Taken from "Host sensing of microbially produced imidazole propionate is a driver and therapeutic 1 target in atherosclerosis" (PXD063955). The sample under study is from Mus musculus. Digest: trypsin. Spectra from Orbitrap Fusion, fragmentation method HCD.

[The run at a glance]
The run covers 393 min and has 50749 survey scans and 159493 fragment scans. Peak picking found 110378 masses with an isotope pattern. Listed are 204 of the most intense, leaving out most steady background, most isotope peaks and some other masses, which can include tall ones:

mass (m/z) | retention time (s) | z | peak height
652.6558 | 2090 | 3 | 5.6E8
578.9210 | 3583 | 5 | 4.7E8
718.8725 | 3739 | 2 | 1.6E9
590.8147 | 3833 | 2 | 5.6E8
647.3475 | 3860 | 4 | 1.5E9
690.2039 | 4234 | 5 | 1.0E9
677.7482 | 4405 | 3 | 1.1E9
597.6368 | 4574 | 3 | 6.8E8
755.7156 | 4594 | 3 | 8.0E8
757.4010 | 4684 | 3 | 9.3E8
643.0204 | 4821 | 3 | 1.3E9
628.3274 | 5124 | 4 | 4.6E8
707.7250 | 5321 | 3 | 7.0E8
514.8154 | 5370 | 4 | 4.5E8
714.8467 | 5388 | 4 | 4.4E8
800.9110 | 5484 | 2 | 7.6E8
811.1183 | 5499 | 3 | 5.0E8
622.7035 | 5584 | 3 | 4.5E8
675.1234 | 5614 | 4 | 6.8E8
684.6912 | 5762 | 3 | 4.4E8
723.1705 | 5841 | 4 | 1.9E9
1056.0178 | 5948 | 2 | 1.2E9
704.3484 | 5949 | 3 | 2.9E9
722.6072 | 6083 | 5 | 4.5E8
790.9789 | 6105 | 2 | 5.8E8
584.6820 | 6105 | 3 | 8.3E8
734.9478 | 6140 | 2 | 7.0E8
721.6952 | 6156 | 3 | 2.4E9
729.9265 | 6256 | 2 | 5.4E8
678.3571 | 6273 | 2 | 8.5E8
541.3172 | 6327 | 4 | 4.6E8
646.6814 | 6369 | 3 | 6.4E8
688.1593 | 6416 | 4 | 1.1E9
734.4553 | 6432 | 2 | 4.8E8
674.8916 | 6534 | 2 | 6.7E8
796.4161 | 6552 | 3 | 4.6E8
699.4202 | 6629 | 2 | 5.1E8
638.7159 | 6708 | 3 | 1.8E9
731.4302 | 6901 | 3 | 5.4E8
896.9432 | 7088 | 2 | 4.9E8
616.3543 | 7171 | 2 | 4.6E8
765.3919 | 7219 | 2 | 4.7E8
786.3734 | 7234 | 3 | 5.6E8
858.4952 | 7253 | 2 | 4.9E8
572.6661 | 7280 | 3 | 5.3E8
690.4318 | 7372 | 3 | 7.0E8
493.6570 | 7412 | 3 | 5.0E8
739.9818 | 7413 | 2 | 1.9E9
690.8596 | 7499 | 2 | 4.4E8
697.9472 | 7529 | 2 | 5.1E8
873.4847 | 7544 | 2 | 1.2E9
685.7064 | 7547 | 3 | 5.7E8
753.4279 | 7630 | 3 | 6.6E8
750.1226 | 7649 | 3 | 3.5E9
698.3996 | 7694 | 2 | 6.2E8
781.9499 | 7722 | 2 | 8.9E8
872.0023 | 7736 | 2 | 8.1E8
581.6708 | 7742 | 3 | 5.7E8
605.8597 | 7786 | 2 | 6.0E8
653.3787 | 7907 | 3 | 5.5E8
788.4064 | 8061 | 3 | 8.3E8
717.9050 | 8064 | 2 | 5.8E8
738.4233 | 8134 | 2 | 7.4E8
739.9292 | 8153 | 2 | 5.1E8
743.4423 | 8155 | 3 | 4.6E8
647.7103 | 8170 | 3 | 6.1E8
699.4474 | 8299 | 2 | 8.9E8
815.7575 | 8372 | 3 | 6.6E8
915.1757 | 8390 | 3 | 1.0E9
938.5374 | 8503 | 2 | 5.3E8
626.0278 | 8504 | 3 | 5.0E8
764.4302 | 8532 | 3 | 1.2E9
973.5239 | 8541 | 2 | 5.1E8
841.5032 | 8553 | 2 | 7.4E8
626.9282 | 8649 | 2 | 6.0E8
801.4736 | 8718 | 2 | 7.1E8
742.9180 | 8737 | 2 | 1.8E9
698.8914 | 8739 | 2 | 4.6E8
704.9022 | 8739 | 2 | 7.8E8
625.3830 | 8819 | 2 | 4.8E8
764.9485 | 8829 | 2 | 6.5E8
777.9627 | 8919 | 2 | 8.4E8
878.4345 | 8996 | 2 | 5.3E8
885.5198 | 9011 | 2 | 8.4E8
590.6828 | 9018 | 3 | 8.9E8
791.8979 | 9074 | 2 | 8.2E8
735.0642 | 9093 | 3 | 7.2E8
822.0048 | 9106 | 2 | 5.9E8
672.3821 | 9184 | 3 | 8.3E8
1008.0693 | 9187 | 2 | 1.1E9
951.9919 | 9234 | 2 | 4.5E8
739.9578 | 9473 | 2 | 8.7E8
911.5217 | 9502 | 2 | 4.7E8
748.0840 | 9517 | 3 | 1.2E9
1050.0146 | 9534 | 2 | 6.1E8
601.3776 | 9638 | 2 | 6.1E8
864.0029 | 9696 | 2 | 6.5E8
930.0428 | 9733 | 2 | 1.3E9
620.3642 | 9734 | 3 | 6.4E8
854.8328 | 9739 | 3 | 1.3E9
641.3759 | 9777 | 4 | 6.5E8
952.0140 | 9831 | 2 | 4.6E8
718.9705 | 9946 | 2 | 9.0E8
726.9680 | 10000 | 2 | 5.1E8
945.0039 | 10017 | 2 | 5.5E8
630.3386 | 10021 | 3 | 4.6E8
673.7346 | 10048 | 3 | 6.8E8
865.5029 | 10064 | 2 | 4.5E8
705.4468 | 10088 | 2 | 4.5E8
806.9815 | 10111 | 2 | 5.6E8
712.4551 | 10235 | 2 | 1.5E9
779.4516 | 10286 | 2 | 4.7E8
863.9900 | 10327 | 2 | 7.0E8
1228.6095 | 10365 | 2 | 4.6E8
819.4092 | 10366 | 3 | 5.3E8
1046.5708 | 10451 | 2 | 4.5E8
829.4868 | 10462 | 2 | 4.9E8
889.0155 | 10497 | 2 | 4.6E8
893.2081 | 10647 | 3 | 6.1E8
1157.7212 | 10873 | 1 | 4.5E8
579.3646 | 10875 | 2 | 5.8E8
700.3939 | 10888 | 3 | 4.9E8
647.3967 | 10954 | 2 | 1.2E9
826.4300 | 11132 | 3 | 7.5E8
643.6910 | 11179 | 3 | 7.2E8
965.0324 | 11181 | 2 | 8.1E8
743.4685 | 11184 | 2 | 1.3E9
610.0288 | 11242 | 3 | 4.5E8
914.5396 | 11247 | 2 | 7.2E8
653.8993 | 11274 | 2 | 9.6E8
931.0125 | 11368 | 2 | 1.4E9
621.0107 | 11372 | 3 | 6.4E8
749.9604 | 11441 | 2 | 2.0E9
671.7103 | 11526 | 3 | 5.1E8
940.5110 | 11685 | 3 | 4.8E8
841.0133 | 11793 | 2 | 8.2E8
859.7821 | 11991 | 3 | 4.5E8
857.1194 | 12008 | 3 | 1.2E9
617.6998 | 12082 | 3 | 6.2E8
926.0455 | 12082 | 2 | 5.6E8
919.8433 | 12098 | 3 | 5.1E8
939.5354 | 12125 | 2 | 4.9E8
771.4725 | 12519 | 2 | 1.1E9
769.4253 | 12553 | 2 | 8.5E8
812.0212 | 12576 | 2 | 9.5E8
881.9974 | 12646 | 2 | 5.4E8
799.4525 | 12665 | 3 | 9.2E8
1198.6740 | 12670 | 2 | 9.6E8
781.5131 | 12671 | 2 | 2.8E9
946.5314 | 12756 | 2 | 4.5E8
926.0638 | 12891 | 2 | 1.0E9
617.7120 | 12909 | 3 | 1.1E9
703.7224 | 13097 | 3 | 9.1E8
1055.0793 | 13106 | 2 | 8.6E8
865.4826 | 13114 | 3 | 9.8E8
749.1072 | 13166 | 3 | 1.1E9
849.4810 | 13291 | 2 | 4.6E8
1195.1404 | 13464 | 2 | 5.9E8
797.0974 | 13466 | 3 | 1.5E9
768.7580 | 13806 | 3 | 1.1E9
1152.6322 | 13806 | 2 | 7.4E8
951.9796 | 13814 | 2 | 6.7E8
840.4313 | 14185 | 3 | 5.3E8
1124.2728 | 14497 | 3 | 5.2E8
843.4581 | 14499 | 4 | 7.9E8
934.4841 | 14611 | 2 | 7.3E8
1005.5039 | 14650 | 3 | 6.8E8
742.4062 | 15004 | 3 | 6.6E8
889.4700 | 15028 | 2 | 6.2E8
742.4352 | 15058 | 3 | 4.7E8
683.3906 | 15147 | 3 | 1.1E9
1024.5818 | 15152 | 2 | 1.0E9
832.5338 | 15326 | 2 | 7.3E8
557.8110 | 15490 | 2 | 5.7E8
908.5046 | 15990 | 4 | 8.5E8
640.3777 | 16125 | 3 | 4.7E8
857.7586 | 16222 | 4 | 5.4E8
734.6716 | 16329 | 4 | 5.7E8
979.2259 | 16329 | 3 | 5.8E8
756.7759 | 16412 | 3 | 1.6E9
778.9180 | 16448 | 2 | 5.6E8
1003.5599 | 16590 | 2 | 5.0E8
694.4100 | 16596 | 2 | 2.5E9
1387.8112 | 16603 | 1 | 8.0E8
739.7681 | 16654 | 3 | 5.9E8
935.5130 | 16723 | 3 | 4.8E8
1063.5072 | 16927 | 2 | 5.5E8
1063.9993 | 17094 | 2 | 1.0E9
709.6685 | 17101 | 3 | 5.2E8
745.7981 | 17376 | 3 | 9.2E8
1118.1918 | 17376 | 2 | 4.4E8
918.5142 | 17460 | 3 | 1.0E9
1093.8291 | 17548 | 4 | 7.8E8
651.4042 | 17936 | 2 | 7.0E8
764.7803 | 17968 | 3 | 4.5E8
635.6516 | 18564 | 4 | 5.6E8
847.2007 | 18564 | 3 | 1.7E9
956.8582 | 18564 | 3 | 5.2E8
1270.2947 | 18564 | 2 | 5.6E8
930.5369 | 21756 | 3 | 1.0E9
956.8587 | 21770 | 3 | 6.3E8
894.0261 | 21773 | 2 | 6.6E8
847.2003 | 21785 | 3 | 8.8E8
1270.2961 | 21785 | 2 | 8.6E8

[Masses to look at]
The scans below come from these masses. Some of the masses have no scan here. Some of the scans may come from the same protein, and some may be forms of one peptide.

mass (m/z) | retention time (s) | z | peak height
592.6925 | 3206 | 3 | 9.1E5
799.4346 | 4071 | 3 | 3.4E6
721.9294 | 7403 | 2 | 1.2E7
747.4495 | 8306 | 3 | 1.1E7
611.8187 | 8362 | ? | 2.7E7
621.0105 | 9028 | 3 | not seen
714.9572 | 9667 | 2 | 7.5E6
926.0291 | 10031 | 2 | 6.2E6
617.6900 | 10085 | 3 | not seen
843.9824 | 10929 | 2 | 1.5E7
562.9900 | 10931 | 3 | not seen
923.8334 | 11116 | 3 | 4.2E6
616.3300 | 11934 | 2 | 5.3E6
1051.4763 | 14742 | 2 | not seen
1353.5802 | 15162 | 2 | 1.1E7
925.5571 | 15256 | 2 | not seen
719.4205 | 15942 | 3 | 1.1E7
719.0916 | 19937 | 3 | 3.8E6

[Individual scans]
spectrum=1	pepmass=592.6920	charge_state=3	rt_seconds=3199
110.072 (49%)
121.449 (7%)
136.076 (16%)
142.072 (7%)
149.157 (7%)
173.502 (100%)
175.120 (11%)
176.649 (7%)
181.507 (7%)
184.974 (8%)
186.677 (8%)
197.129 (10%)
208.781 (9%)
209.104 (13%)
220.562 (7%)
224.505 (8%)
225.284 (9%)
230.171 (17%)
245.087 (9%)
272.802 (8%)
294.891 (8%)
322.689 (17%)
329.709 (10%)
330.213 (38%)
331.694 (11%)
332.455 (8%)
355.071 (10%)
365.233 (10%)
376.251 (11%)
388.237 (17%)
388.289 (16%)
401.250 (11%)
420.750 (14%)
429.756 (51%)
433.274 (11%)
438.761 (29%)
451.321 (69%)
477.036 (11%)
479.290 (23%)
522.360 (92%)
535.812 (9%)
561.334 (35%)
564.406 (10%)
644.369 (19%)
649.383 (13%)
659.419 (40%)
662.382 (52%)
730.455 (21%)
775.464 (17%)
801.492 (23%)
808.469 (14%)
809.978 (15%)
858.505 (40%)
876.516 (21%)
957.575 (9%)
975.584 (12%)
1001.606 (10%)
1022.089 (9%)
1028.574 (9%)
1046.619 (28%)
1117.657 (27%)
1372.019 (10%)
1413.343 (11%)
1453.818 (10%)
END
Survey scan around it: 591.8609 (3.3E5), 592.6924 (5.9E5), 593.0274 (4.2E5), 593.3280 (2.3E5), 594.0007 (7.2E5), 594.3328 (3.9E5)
Possible peptides:
- [TMTpro]-AGQTITVAAHAK[TMTpro] (high)
Peak assignments: {"451.321": "y1+", "522.360": "y2+", "659.419": "y3+", "330.213": "y3++", "730.455": "y4+", "801.492": "y5+", "401.250": "y5++", "1001.606": "y7+", "376.251": "b1+", "433.274": "b2+", "561.334": "b3+", "662.382": "b4+", "775.464": "b5+", "876.516": "b6+", "975.584": "b7+", "1046.619": "b8+", "1117.657": "b9+", "644.369": "b4-H2O+", "858.505": "b6-H2O+", "957.575": "b7-H2O+", "209.104": "int(AH)", "110.072": "immonium H"}

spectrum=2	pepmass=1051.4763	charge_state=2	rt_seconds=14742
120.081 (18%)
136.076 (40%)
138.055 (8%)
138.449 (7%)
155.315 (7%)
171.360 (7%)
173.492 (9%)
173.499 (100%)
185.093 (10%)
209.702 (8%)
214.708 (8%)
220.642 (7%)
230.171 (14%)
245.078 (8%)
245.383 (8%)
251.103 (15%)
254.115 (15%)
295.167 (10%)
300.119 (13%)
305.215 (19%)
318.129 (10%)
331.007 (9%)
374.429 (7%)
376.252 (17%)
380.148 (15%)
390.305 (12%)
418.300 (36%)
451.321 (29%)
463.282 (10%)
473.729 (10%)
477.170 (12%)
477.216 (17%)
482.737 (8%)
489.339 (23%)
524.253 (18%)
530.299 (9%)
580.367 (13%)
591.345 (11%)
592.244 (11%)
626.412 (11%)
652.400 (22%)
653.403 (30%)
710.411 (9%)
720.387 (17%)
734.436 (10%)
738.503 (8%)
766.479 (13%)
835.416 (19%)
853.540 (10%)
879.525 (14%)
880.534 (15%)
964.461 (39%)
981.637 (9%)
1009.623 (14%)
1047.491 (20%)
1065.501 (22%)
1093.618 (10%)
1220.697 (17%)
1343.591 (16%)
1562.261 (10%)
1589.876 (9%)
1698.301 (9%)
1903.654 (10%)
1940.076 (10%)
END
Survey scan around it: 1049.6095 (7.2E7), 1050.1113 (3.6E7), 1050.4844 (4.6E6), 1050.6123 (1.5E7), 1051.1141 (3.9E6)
Possible peptides:
- [TMTpro]-ASQEDETYDFTTDYI (high)
Peak assignments: {"295.167": "y2+", "376.252": "b1+", "463.282": "b2+", "591.345": "b3+", "720.387": "b4+", "835.416": "b5+", "964.461": "b6+", "1065.501": "b7+", "1343.591": "b9+", "1047.491": "b7-H2O+", "300.119": "int(TTD-H2O)", "318.129": "int(TTD)", "380.148": "int(TYD)", "120.081": "immonium F", "136.076": "immonium Y", "305.215": "cleaved tag"}

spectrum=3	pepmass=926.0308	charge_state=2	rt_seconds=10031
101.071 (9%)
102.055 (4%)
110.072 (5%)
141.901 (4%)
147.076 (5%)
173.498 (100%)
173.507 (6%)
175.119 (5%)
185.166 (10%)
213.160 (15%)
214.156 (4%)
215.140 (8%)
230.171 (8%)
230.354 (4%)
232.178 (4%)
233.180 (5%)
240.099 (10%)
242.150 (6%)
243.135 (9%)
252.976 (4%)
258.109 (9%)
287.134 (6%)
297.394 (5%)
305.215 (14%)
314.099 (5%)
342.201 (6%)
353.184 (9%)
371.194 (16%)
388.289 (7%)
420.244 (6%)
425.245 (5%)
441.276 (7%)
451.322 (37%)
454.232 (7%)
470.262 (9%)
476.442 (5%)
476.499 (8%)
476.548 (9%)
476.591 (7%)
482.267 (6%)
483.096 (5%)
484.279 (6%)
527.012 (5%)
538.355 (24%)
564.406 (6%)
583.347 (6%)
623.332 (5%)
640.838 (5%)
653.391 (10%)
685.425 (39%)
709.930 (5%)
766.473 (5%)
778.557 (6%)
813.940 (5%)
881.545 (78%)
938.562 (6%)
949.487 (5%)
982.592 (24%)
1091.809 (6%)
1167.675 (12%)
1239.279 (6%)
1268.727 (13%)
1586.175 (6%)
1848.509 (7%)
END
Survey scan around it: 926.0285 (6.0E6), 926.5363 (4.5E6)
Possible peptides:
- VLEQLTGQTPVFSK[TMTpro] (high)
Peak assignments: {"451.322": "y1+", "538.355": "y2+", "685.425": "y3+", "881.545": "y5+", "982.592": "y6+", "1167.675": "y8+", "1268.727": "y9+", "213.160": "b2+", "342.201": "b3+", "470.262": "b4+", "583.347": "b5+", "766.473": "y4-H2O+", "185.166": "a2+", "287.134": "int(TGQ)", "353.184": "int(LEQ-H2O)", "371.194": "int(LEQ)", "484.279": "int(LEQL)", "101.071": "immonium Q", "102.055": "immonium E", "305.215": "cleaved tag"}

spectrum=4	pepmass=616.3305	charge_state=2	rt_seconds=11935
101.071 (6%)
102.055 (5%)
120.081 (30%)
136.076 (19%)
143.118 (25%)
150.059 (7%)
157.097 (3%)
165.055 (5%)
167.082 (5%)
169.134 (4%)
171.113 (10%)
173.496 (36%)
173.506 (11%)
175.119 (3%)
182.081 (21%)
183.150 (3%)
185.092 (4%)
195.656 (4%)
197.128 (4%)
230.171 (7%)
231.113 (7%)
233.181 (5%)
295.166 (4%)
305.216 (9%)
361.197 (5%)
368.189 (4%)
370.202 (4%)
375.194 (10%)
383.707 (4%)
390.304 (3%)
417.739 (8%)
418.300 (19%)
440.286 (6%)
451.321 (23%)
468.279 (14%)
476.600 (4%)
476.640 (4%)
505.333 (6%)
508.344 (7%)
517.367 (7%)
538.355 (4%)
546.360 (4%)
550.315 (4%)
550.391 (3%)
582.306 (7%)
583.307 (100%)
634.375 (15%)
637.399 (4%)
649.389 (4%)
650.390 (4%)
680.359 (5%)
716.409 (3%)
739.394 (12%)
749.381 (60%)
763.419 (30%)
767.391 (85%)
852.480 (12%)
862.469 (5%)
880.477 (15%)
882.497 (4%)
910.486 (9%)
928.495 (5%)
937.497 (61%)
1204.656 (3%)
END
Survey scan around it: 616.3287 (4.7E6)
Possible peptides:
- [TMTpro]-YDPSIGIY (high)
Peak assignments: {"182.081": "y1+", "295.166": "y2+", "468.279": "b1+", "583.307": "b2+", "680.359": "b3+", "767.391": "b4+", "880.477": "b5+", "937.497": "b6+", "749.381": "b4-H2O+", "862.469": "b5-H2O+", "440.286": "a1+", "739.394": "a4+", "852.480": "a5+", "143.118": "int(IG-CO)", "157.097": "int(PS-CO)", "167.082": "int(PS-H2O)", "171.113": "int(IG)", "185.092": "int(PS)", "136.076": "immonium Y", "305.216": "cleaved tag"}

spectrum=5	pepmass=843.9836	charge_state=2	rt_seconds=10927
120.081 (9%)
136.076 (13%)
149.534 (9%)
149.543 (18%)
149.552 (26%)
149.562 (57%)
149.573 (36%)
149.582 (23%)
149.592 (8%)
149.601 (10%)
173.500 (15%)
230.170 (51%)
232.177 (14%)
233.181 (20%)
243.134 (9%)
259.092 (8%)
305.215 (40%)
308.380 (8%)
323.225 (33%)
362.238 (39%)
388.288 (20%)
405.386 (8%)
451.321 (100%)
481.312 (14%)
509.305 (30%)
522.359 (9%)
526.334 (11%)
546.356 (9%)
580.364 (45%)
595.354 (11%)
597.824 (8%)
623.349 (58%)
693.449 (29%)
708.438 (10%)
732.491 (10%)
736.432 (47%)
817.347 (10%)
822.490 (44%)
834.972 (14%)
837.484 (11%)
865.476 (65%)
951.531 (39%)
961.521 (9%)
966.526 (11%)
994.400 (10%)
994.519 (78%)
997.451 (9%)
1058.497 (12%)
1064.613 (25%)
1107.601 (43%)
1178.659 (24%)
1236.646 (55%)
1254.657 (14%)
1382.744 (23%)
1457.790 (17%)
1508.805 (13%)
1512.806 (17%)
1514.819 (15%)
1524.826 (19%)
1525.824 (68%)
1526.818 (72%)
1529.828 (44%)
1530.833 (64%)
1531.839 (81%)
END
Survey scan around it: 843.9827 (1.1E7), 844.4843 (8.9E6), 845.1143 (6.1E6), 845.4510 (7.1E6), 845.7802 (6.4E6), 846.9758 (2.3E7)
Possible peptides:
- [TMTpro]-GFNLEELEK[TMTpro] (high)
Peak assignments: {"451.321": "y1+", "580.364": "y2+", "693.449": "y3+", "822.490": "y4+", "951.531": "y5+", "1064.613": "y6+", "1178.659": "y7+", "362.238": "b1+", "509.305": "b2+", "623.349": "b3+", "736.432": "b4+", "865.476": "b5+", "994.519": "b6+", "1107.601": "b7+", "1236.646": "b8+", "481.312": "a2+", "595.354": "a3+", "708.438": "a4+", "837.484": "a5+", "966.526": "a6+", "834.972": "prec-H2O++", "243.134": "int(LE)", "259.092": "int(EE)", "120.081": "immonium F", "305.215": "cleaved tag"}

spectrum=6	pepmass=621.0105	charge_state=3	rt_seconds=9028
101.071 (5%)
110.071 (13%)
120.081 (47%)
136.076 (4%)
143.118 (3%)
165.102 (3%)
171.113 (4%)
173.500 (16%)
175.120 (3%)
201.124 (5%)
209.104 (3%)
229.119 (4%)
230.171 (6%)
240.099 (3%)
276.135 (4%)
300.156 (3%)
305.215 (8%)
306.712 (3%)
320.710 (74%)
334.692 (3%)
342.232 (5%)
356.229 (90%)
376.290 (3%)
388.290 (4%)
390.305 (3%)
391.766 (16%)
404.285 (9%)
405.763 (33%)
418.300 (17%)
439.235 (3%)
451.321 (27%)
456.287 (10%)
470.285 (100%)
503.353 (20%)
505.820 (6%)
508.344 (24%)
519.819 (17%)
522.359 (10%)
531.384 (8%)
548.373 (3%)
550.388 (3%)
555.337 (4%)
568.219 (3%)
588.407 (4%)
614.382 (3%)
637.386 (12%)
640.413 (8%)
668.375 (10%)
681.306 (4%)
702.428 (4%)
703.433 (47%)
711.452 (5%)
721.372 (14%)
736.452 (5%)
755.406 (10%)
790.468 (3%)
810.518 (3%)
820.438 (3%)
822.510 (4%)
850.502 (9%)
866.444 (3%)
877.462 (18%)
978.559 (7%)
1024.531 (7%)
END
Possible peptides:
- [TMTpro]-LLGDFQQSC[Carbamidomethyl]GK[TMTpro] (high)
Peak assignments: {"451.321": "y1+", "508.344": "y2+", "668.375": "y3+", "334.692": "y3++", "755.406": "y4+", "418.300": "b1+", "531.384": "b2+", "588.407": "b3+", "703.433": "b4+", "850.502": "b5+", "978.559": "b6+", "866.444": "y5-NH3+", "390.305": "a1+", "822.510": "a5+", "101.071": "immonium Q", "120.081": "immonium F", "305.215": "cleaved tag"}
Further peaks fit a co-eluting peptide: [TMTpro]-TGEEVGFVVDAK[TMTpro]/3 at m/z 620.35, with y2+ 522.359, y3+ 637.386, b4+ 721.372, y4+ 736.452, b5+ 820.438, b6+ 877.462, b7+ 1024.531

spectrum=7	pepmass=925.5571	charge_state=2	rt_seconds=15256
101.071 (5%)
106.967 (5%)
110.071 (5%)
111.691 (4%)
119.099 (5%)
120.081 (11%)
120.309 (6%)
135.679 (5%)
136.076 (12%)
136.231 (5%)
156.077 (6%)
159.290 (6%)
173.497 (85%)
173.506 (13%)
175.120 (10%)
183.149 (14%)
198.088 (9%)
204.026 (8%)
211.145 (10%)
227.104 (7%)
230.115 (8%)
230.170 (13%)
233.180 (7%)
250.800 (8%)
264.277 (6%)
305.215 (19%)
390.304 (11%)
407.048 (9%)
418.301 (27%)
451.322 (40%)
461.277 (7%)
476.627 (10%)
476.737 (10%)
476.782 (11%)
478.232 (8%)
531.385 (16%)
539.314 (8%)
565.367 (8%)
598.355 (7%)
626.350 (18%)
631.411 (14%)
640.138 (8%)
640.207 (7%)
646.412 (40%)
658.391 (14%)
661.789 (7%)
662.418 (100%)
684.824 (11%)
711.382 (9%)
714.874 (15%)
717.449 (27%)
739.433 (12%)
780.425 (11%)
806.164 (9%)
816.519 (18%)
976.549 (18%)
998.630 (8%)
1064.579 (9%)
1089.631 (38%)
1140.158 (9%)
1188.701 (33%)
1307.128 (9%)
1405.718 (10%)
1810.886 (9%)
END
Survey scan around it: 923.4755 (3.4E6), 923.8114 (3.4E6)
Possible peptides:
- [TMTpro]-LLDAVC[Carbamidomethyl]LVPNK[TMTpro] (high)
Peak assignments: {"451.322": "y1+", "565.367": "y2+", "662.418": "y3+", "418.301": "b1+", "531.385": "b2+", "646.412": "b3+", "717.449": "b4+", "816.519": "b5+", "976.549": "b6+", "1089.631": "b7+", "1188.701": "b8+", "390.304": "a1+", "305.215": "cleaved tag"}

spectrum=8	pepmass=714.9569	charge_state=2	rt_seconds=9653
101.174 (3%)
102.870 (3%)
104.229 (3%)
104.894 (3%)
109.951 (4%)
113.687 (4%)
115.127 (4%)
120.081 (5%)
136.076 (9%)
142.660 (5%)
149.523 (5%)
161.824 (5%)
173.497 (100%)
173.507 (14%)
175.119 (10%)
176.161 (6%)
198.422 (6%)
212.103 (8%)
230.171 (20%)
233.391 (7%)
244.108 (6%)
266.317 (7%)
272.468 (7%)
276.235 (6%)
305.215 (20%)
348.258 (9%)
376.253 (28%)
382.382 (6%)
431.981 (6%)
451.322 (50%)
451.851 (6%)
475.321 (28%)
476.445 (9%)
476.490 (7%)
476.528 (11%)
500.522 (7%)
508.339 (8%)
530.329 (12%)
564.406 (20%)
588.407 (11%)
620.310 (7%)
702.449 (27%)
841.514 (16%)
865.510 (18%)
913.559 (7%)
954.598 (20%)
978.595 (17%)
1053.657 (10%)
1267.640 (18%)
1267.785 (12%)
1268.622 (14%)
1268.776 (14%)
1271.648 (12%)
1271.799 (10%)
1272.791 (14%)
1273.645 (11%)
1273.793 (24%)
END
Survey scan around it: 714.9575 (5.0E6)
Possible peptides:
- [TMTpro]-AVLNYLK[TMTpro] (high)
Peak assignments: {"451.322": "y1+", "564.406": "y2+", "841.514": "y4+", "954.598": "y5+", "1053.657": "y6+", "376.253": "b1+", "475.321": "b2+", "588.407": "b3+", "702.449": "b4+", "865.510": "b5+", "978.595": "b6+", "348.258": "a1+", "136.076": "immonium Y", "305.215": "cleaved tag"}

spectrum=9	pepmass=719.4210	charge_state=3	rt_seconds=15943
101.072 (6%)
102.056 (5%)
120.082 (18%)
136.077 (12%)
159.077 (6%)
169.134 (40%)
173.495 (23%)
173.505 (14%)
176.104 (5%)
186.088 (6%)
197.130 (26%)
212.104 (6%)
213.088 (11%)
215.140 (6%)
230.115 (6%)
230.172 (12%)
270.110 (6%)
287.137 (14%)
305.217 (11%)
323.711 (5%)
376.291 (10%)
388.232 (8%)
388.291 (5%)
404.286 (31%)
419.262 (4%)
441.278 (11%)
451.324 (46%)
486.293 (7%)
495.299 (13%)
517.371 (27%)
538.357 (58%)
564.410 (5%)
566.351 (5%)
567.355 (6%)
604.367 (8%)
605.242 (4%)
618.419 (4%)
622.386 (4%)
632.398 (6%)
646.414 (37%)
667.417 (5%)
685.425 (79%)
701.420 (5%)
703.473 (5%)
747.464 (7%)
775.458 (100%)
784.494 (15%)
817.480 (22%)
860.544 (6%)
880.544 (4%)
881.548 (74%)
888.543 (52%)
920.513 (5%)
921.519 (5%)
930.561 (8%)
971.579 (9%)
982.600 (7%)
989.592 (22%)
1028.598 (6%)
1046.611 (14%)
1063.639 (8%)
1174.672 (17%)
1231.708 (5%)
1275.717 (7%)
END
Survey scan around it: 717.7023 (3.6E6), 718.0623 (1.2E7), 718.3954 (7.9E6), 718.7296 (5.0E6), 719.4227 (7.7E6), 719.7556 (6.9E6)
Compared with scan 3, this peptide measures about 305.19 Da heavier. Shared peaks include scan 3's y1+, y2+, y3+, y5+ and y6+. Moved by the same mass: that scan's b4+ to 775.458, b5+ to 888.543.
Possible peptides:
- [TMTpro]-VLEQ[Deamidated]LTGQTPVFSK[TMTpro] (high)
Peak assignments: {"451.324": "y1+", "538.357": "y2+", "685.425": "y3+", "784.494": "y4+", "881.548": "y5+", "441.278": "y5++", "982.600": "y6+", "404.286": "b1+", "517.371": "b2+", "646.414": "b3+", "775.458": "b4+", "888.543": "b5+", "989.592": "b6+", "1046.611": "b7+", "1174.672": "b8+", "1275.717": "b9+", "667.417": "y3-H2O+", "971.579": "b6-H2O+", "1028.598": "b7-H2O+", "376.291": "a1+", "618.419": "a3+", "747.464": "a4+", "860.544": "a5+", "159.077": "int(TG)", "169.134": "int(PV-CO)", "186.088": "int(GQ)", "197.130": "int(PV)", "212.104": "int(QT-H2O)", "215.140": "int(LT)", "230.115": "int(QT)", "287.137": "int(TGQ)", "101.072": "immonium Q", "102.056": "immonium E", "120.082": "immonium F", "305.217": "cleaved tag"}

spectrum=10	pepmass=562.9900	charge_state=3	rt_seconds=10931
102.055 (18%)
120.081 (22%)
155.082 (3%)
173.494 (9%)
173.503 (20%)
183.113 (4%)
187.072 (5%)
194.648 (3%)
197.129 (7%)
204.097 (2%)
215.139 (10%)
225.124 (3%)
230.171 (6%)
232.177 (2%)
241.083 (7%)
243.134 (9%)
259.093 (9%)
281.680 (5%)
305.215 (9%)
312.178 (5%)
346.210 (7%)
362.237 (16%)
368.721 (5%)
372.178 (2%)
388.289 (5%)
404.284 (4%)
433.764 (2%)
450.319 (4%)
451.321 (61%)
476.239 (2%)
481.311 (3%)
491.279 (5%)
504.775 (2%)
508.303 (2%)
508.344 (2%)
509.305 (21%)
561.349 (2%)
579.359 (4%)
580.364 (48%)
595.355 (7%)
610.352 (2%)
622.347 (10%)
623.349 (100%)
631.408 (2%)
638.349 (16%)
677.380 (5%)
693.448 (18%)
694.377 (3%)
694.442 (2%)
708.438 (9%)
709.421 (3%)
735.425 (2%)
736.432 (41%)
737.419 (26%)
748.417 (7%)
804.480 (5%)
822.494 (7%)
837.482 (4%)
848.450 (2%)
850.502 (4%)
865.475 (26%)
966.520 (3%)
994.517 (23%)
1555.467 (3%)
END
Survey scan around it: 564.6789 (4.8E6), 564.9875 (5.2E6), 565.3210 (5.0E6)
Same neutral mass as scan 5, in a different charge state and at about the same time. Shared peaks include scan 5's b3+, b4+, b5+, b6+, y1+, y2+, y3+ and y4+.
Possible peptides:
- [TMTpro]-GFNLEELEK[TMTpro] (high)
Peak assignments: {"451.321": "y1+", "580.364": "y2+", "693.448": "y3+", "822.494": "y4+", "362.237": "b1+", "509.305": "b2+", "623.349": "b3+", "736.432": "b4+", "865.475": "b5+", "994.517": "b6+", "281.680": "y2-H2O++", "804.480": "y4-H2O+", "848.450": "b5-NH3+", "481.311": "a2+", "595.355": "a3+", "708.438": "a4+", "837.482": "a5+", "966.520": "a6+", "215.139": "int(LE-CO)", "225.124": "int(LE-H2O)", "241.083": "int(EE-H2O)", "243.134": "int(LE)", "259.093": "int(EE)", "372.178": "int(LEE)", "102.055": "immonium E", "120.081": "immonium F", "305.215": "cleaved tag"}

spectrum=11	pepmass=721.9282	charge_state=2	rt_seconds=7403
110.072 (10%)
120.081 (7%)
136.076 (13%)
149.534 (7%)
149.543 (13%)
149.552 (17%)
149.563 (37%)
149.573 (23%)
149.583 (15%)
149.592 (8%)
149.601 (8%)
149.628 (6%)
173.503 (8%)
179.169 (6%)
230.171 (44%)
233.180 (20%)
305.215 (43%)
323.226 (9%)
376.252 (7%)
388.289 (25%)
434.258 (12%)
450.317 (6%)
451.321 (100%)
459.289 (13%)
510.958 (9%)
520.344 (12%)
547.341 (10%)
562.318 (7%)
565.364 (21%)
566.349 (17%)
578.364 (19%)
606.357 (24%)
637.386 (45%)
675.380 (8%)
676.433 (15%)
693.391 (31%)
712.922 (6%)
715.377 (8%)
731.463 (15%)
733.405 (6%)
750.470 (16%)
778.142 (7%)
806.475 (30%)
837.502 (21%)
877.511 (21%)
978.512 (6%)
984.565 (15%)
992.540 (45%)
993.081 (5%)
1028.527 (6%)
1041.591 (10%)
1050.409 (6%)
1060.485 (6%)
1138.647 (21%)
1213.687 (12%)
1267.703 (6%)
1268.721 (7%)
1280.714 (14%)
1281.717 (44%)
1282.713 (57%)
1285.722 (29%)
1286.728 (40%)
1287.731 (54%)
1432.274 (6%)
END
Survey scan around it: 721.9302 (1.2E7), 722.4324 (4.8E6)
Possible peptides:
- [TMTpro]-PGFSIADK[TMTpro] (high)
Peak assignments: {"451.321": "y1+", "566.349": "y2+", "637.386": "y3+", "750.470": "y4+", "837.502": "y5+", "984.565": "y6+", "1041.591": "y7+", "459.289": "b2+", "606.357": "b3+", "693.391": "b4+", "806.475": "b5+", "877.511": "b6+", "992.540": "b7+", "675.380": "b4-H2O+", "578.364": "a3+", "712.922": "prec-H2O++", "120.081": "immonium F", "305.215": "cleaved tag"}

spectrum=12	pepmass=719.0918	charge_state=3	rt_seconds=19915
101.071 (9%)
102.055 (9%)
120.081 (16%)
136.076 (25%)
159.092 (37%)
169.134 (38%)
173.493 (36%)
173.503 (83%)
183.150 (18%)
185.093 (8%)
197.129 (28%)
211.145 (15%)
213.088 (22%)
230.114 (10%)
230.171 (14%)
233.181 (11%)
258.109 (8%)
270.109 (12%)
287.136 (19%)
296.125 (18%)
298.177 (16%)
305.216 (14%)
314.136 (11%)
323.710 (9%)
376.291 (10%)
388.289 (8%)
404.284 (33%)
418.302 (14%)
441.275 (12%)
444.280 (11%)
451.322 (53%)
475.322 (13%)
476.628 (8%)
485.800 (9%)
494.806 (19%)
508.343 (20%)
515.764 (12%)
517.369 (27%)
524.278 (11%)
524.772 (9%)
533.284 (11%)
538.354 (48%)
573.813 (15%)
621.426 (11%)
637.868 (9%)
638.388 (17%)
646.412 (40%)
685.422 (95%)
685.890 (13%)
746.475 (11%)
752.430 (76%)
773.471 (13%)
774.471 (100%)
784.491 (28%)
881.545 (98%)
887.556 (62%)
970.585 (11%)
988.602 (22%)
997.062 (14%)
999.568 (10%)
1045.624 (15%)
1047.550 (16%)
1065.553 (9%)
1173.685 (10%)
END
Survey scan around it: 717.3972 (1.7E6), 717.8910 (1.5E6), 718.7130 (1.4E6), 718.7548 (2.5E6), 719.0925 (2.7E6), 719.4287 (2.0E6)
Relative to scan 3, the neutral mass is about 304.21 Da heavier. Shared peaks include scan 3's y1+, y2+, y3+ and y5+. Moved by the same mass: scan 3's b2+ to 517.369, b3+ to 646.412, b4+ to 774.471, b5+ to 887.556.
Possible peptides:
- [TMTpro]-VLEQLTGQTPVFSK[TMTpro] (high)
Peak assignments: {"451.322": "y1+", "538.354": "y2+", "685.422": "y3+", "784.491": "y4+", "881.545": "y5+", "441.275": "y5++", "404.284": "b1+", "517.369": "b2+", "646.412": "b3+", "774.471": "b4+", "887.556": "b5+", "988.602": "b6+", "1045.624": "b7+", "1173.685": "b8+", "970.585": "b6-H2O+", "376.291": "a1+", "746.475": "a4+", "169.134": "int(PV-CO)", "197.129": "int(PV)", "230.114": "int(QT)", "258.109": "int(EQ)", "287.136": "int(TGQ)", "298.177": "int(TPV)", "101.071": "immonium Q", "102.055": "immonium E", "120.081": "immonium F", "305.216": "cleaved tag"}

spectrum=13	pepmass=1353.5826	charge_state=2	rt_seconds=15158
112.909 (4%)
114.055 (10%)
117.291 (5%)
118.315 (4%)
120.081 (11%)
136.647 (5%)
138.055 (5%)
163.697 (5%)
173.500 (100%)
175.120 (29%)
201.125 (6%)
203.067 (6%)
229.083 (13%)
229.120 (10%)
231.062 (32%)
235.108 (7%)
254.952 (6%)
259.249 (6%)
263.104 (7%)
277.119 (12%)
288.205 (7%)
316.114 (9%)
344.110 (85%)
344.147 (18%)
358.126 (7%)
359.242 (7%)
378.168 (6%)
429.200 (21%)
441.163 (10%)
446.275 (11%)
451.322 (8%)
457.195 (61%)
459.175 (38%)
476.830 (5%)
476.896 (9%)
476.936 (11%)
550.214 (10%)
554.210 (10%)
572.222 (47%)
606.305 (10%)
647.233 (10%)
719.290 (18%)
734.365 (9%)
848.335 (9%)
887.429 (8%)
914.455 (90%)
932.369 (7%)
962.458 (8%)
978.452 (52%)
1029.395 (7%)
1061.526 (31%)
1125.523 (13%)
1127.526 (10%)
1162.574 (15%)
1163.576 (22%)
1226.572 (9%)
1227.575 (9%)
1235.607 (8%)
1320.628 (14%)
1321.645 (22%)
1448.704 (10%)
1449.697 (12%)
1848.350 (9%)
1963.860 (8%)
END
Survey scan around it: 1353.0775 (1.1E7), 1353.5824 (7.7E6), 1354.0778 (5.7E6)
Possible peptides:
- [Acetyl]-ADEIDFTTGDAGASSTYPMQC[Carbamidomethyl]SALR (high)
Peak assignments: {"175.120": "y1+", "288.205": "y2+", "359.242": "y3+", "446.275": "y4+", "606.305": "y5+", "734.365": "y6+", "962.458": "y8+", "1125.523": "y9+", "1226.572": "y10+", "114.055": "b1+", "229.083": "b2+", "358.126": "b3+", "120.081": "immonium F", "1227.575": "y10+ isotope"}

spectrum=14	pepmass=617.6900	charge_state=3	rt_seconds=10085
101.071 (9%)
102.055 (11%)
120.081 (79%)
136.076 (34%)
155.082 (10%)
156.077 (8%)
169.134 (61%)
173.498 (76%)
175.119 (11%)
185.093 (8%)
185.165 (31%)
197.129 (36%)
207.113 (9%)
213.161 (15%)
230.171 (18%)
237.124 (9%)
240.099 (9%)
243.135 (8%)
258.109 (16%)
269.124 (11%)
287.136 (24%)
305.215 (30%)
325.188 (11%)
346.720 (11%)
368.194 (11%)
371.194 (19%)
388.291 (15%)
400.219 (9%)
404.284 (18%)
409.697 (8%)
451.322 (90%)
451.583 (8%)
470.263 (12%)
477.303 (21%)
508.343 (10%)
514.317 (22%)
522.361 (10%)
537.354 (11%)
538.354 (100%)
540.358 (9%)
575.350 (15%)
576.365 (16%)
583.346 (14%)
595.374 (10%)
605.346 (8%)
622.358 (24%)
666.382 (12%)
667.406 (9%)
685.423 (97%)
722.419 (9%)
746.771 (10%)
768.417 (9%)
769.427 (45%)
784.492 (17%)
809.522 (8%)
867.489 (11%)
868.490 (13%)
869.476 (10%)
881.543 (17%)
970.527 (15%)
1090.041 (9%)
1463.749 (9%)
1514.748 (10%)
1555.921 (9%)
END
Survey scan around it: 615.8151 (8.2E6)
The same neutral mass as scan 3, at another charge. The peaks in common include scan 3's b2+, b4+, b5+, y1+, y2+, y3+ and y5+.
Possible peptides:
- VLEQLTGQTPVFSK[TMTpro] (high)
Peak assignments: {"451.322": "y1+", "538.354": "y2+", "685.423": "y3+", "784.492": "y4+", "881.543": "y5+", "213.161": "b2+", "470.263": "b4+", "583.346": "b5+", "869.476": "b8+", "970.527": "b9+", "667.406": "y3-H2O+", "867.489": "y13-H2O++", "666.382": "b6-H2O+", "185.165": "a2+", "269.124": "int(TGQ-H2O)", "287.136": "int(TGQ)", "371.194": "int(LEQ)", "400.219": "int(QLTG)", "101.071": "immonium Q", "102.055": "immonium E", "120.081": "immonium F", "305.215": "cleaved tag"}

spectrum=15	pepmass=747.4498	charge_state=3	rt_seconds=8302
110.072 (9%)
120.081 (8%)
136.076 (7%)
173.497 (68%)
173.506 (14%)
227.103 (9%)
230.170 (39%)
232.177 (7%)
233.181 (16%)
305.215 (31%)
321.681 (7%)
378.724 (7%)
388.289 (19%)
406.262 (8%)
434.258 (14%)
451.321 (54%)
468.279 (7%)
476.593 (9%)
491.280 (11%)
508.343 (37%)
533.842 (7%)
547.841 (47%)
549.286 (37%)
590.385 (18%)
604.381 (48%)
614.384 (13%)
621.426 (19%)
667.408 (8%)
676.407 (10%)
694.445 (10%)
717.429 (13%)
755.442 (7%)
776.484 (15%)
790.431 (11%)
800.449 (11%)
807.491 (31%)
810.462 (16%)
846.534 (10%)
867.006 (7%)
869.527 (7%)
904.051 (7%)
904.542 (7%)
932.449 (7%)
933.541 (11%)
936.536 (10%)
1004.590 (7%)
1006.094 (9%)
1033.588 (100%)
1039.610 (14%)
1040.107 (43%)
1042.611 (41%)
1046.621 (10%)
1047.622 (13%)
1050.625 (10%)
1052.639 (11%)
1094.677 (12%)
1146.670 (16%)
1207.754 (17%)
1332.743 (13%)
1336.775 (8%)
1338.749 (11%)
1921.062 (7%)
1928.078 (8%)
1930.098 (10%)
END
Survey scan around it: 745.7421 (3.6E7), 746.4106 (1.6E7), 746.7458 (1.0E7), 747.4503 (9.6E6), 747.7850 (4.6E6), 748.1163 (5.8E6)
Possible peptides:
- [TMTpro]-EDLK[TMTpro]LPEGELGK[TMTpro] (high)
Peak assignments: {"451.321": "y1+", "508.343": "y2+", "621.426": "y3+", "807.491": "y5+", "936.536": "y6+", "1033.588": "y7+", "1146.670": "y8+", "846.534": "y10++", "904.051": "y11++", "434.258": "b1+", "549.286": "b2+", "1094.677": "b4+", "547.841": "b4++", "1207.754": "b5+", "604.381": "b5++", "717.429": "b7++", "810.462": "b9++", "867.006": "b10++", "406.262": "a1+", "227.103": "int(PE)", "305.215": "cleaved tag"}

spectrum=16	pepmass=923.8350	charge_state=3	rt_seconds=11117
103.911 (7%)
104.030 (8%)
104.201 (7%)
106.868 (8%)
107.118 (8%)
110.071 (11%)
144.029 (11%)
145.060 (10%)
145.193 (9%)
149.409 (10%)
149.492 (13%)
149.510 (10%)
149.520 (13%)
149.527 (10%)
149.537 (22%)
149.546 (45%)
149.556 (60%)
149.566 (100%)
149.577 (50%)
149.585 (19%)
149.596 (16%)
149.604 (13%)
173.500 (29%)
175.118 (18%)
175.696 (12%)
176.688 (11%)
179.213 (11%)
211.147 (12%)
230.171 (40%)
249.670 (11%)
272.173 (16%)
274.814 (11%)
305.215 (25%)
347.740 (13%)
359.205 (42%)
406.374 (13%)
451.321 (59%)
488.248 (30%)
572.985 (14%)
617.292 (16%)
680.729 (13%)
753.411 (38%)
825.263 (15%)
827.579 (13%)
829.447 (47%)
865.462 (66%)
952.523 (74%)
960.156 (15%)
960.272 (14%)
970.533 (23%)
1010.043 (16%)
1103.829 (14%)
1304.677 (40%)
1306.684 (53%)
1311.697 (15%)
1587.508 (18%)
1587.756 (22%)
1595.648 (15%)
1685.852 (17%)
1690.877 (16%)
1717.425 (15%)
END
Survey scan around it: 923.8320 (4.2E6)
Possible peptides:
- [TMTpro]-SSGLTN[Deamidated]GILDEK[TMTpro]DIVEESPR isolated at M+1 (fairly high)
Peak assignments: {"175.118": "y1+", "272.173": "y2+", "359.205": "y3+", "488.248": "y4+", "617.292": "y5+", "829.447": "y7+", "753.411": "y10++", "952.523": "y14++", "1010.043": "y15++", "865.462": "b6+", "970.533": "b13++", "305.215": "cleaved tag"}

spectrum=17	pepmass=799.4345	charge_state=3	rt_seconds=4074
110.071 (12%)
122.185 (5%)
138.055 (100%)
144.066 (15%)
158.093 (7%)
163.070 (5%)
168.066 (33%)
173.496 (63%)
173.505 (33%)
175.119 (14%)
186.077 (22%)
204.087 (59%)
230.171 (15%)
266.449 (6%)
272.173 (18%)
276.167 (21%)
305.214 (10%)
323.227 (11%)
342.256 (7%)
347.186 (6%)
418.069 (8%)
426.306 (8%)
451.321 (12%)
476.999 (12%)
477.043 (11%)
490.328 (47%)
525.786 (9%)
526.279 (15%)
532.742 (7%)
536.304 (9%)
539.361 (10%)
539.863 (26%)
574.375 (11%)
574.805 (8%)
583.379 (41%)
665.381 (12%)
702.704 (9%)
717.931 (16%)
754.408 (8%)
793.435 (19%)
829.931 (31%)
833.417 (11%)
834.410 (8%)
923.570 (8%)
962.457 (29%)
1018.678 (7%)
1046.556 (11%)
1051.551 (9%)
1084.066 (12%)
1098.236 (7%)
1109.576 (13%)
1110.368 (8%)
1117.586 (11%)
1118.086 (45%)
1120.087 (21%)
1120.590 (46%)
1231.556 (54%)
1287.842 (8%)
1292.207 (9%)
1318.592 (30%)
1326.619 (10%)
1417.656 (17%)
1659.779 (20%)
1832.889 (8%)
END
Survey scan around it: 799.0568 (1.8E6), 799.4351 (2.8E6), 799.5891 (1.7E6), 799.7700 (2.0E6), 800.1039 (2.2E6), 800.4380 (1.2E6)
Possible peptides:
- [TMTpro]-K[TMTpro]LEVSPGDEQSNVETR (high)
Peak assignments: {"175.119": "y1+", "276.167": "y2+", "833.417": "y7+", "962.457": "y8+", "1231.556": "y11+", "1318.592": "y12+", "1417.656": "y13+", "1659.779": "y15+", "490.328": "b3++", "539.863": "b4++", "583.379": "b5++", "717.931": "b8++", "158.093": "y1-NH3+", "574.375": "b5-H2O++", "793.435": "prec-H2O+++", "305.214": "cleaved tag"}

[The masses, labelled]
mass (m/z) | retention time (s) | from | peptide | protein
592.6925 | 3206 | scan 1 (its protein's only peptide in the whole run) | [TMTpro]-AGQTITVAAHAK[TMTpro] | Nfrkb (rests on one peptide)
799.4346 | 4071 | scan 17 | [TMTpro]-K[TMTpro]LEVSPGDEQSNVETR | Gnl3
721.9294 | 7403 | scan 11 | [TMTpro]-PGFSIADK[TMTpro] | Rpl11
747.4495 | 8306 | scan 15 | [TMTpro]-EDLK[TMTpro]LPEGELGK[TMTpro] | Eif5a2
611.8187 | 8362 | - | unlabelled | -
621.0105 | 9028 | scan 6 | [TMTpro]-LLGDFQQSC[Carbamidomethyl]GK[TMTpro] | Gnl3
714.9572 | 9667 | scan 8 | [TMTpro]-AVLNYLK[TMTpro] | Tex30
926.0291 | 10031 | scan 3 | VLEQLTGQTPVFSK[TMTpro] | Rpl11
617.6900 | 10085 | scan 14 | VLEQLTGQTPVFSK[TMTpro] | Rpl11
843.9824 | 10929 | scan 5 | [TMTpro]-GFNLEELEK[TMTpro] | Gnl3
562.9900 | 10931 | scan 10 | [TMTpro]-GFNLEELEK[TMTpro] | Gnl3
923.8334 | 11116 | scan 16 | [TMTpro]-SSGLTN[Deamidated]GILDEK[TMTpro]DIVEESPR isolated at M+1 | Gnl3
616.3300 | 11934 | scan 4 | [TMTpro]-YDPSIGIY | Rpl11
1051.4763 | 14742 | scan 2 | [TMTpro]-ASQEDETYDFTTDYI | Gnl3
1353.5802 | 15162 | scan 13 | [Acetyl]-ADEIDFTTGDAGASSTYPMQC[Carbamidomethyl]SALR | Eif5a2
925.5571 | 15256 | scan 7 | [TMTpro]-LLDAVC[Carbamidomethyl]LVPNK[TMTpro] | Tex30
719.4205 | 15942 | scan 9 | [TMTpro]-VLEQ[Deamidated]LTGQTPVFSK[TMTpro] | Rpl11
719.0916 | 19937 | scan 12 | [TMTpro]-VLEQLTGQTPVFSK[TMTpro] | Rpl11

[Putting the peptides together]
- Scans 2, 5, 6, 10, 16 and 17: 5 peptides of Guanine nucleotide-binding protein-like 3 (Gnl3, Q8CI11). These scans cover residues 91-106, 238-248, 421-429, 451-470 and 524-538 of its 538 residues.
- Scans 3, 4, 9, 11, 12 and 14: 3 peptides of Large ribosomal subunit protein uL5 (Rpl11, Q9CXW4). These scans cover residues 39-52, 119-126 and 137-144 of its 178 residues.
- Scans 7 and 8: 2 peptides of Testis-expressed protein 30 (Tex30, Q3TUU5). These scans cover residues 16-26 and 80-86 of its 225 residues.
- Scans 13 and 15: 2 peptides of Eukaryotic translation initiation factor 5A-2 (Eif5a2, Q8BGY2). These scans cover residues 2-26 and 110-121 of its 153 residues.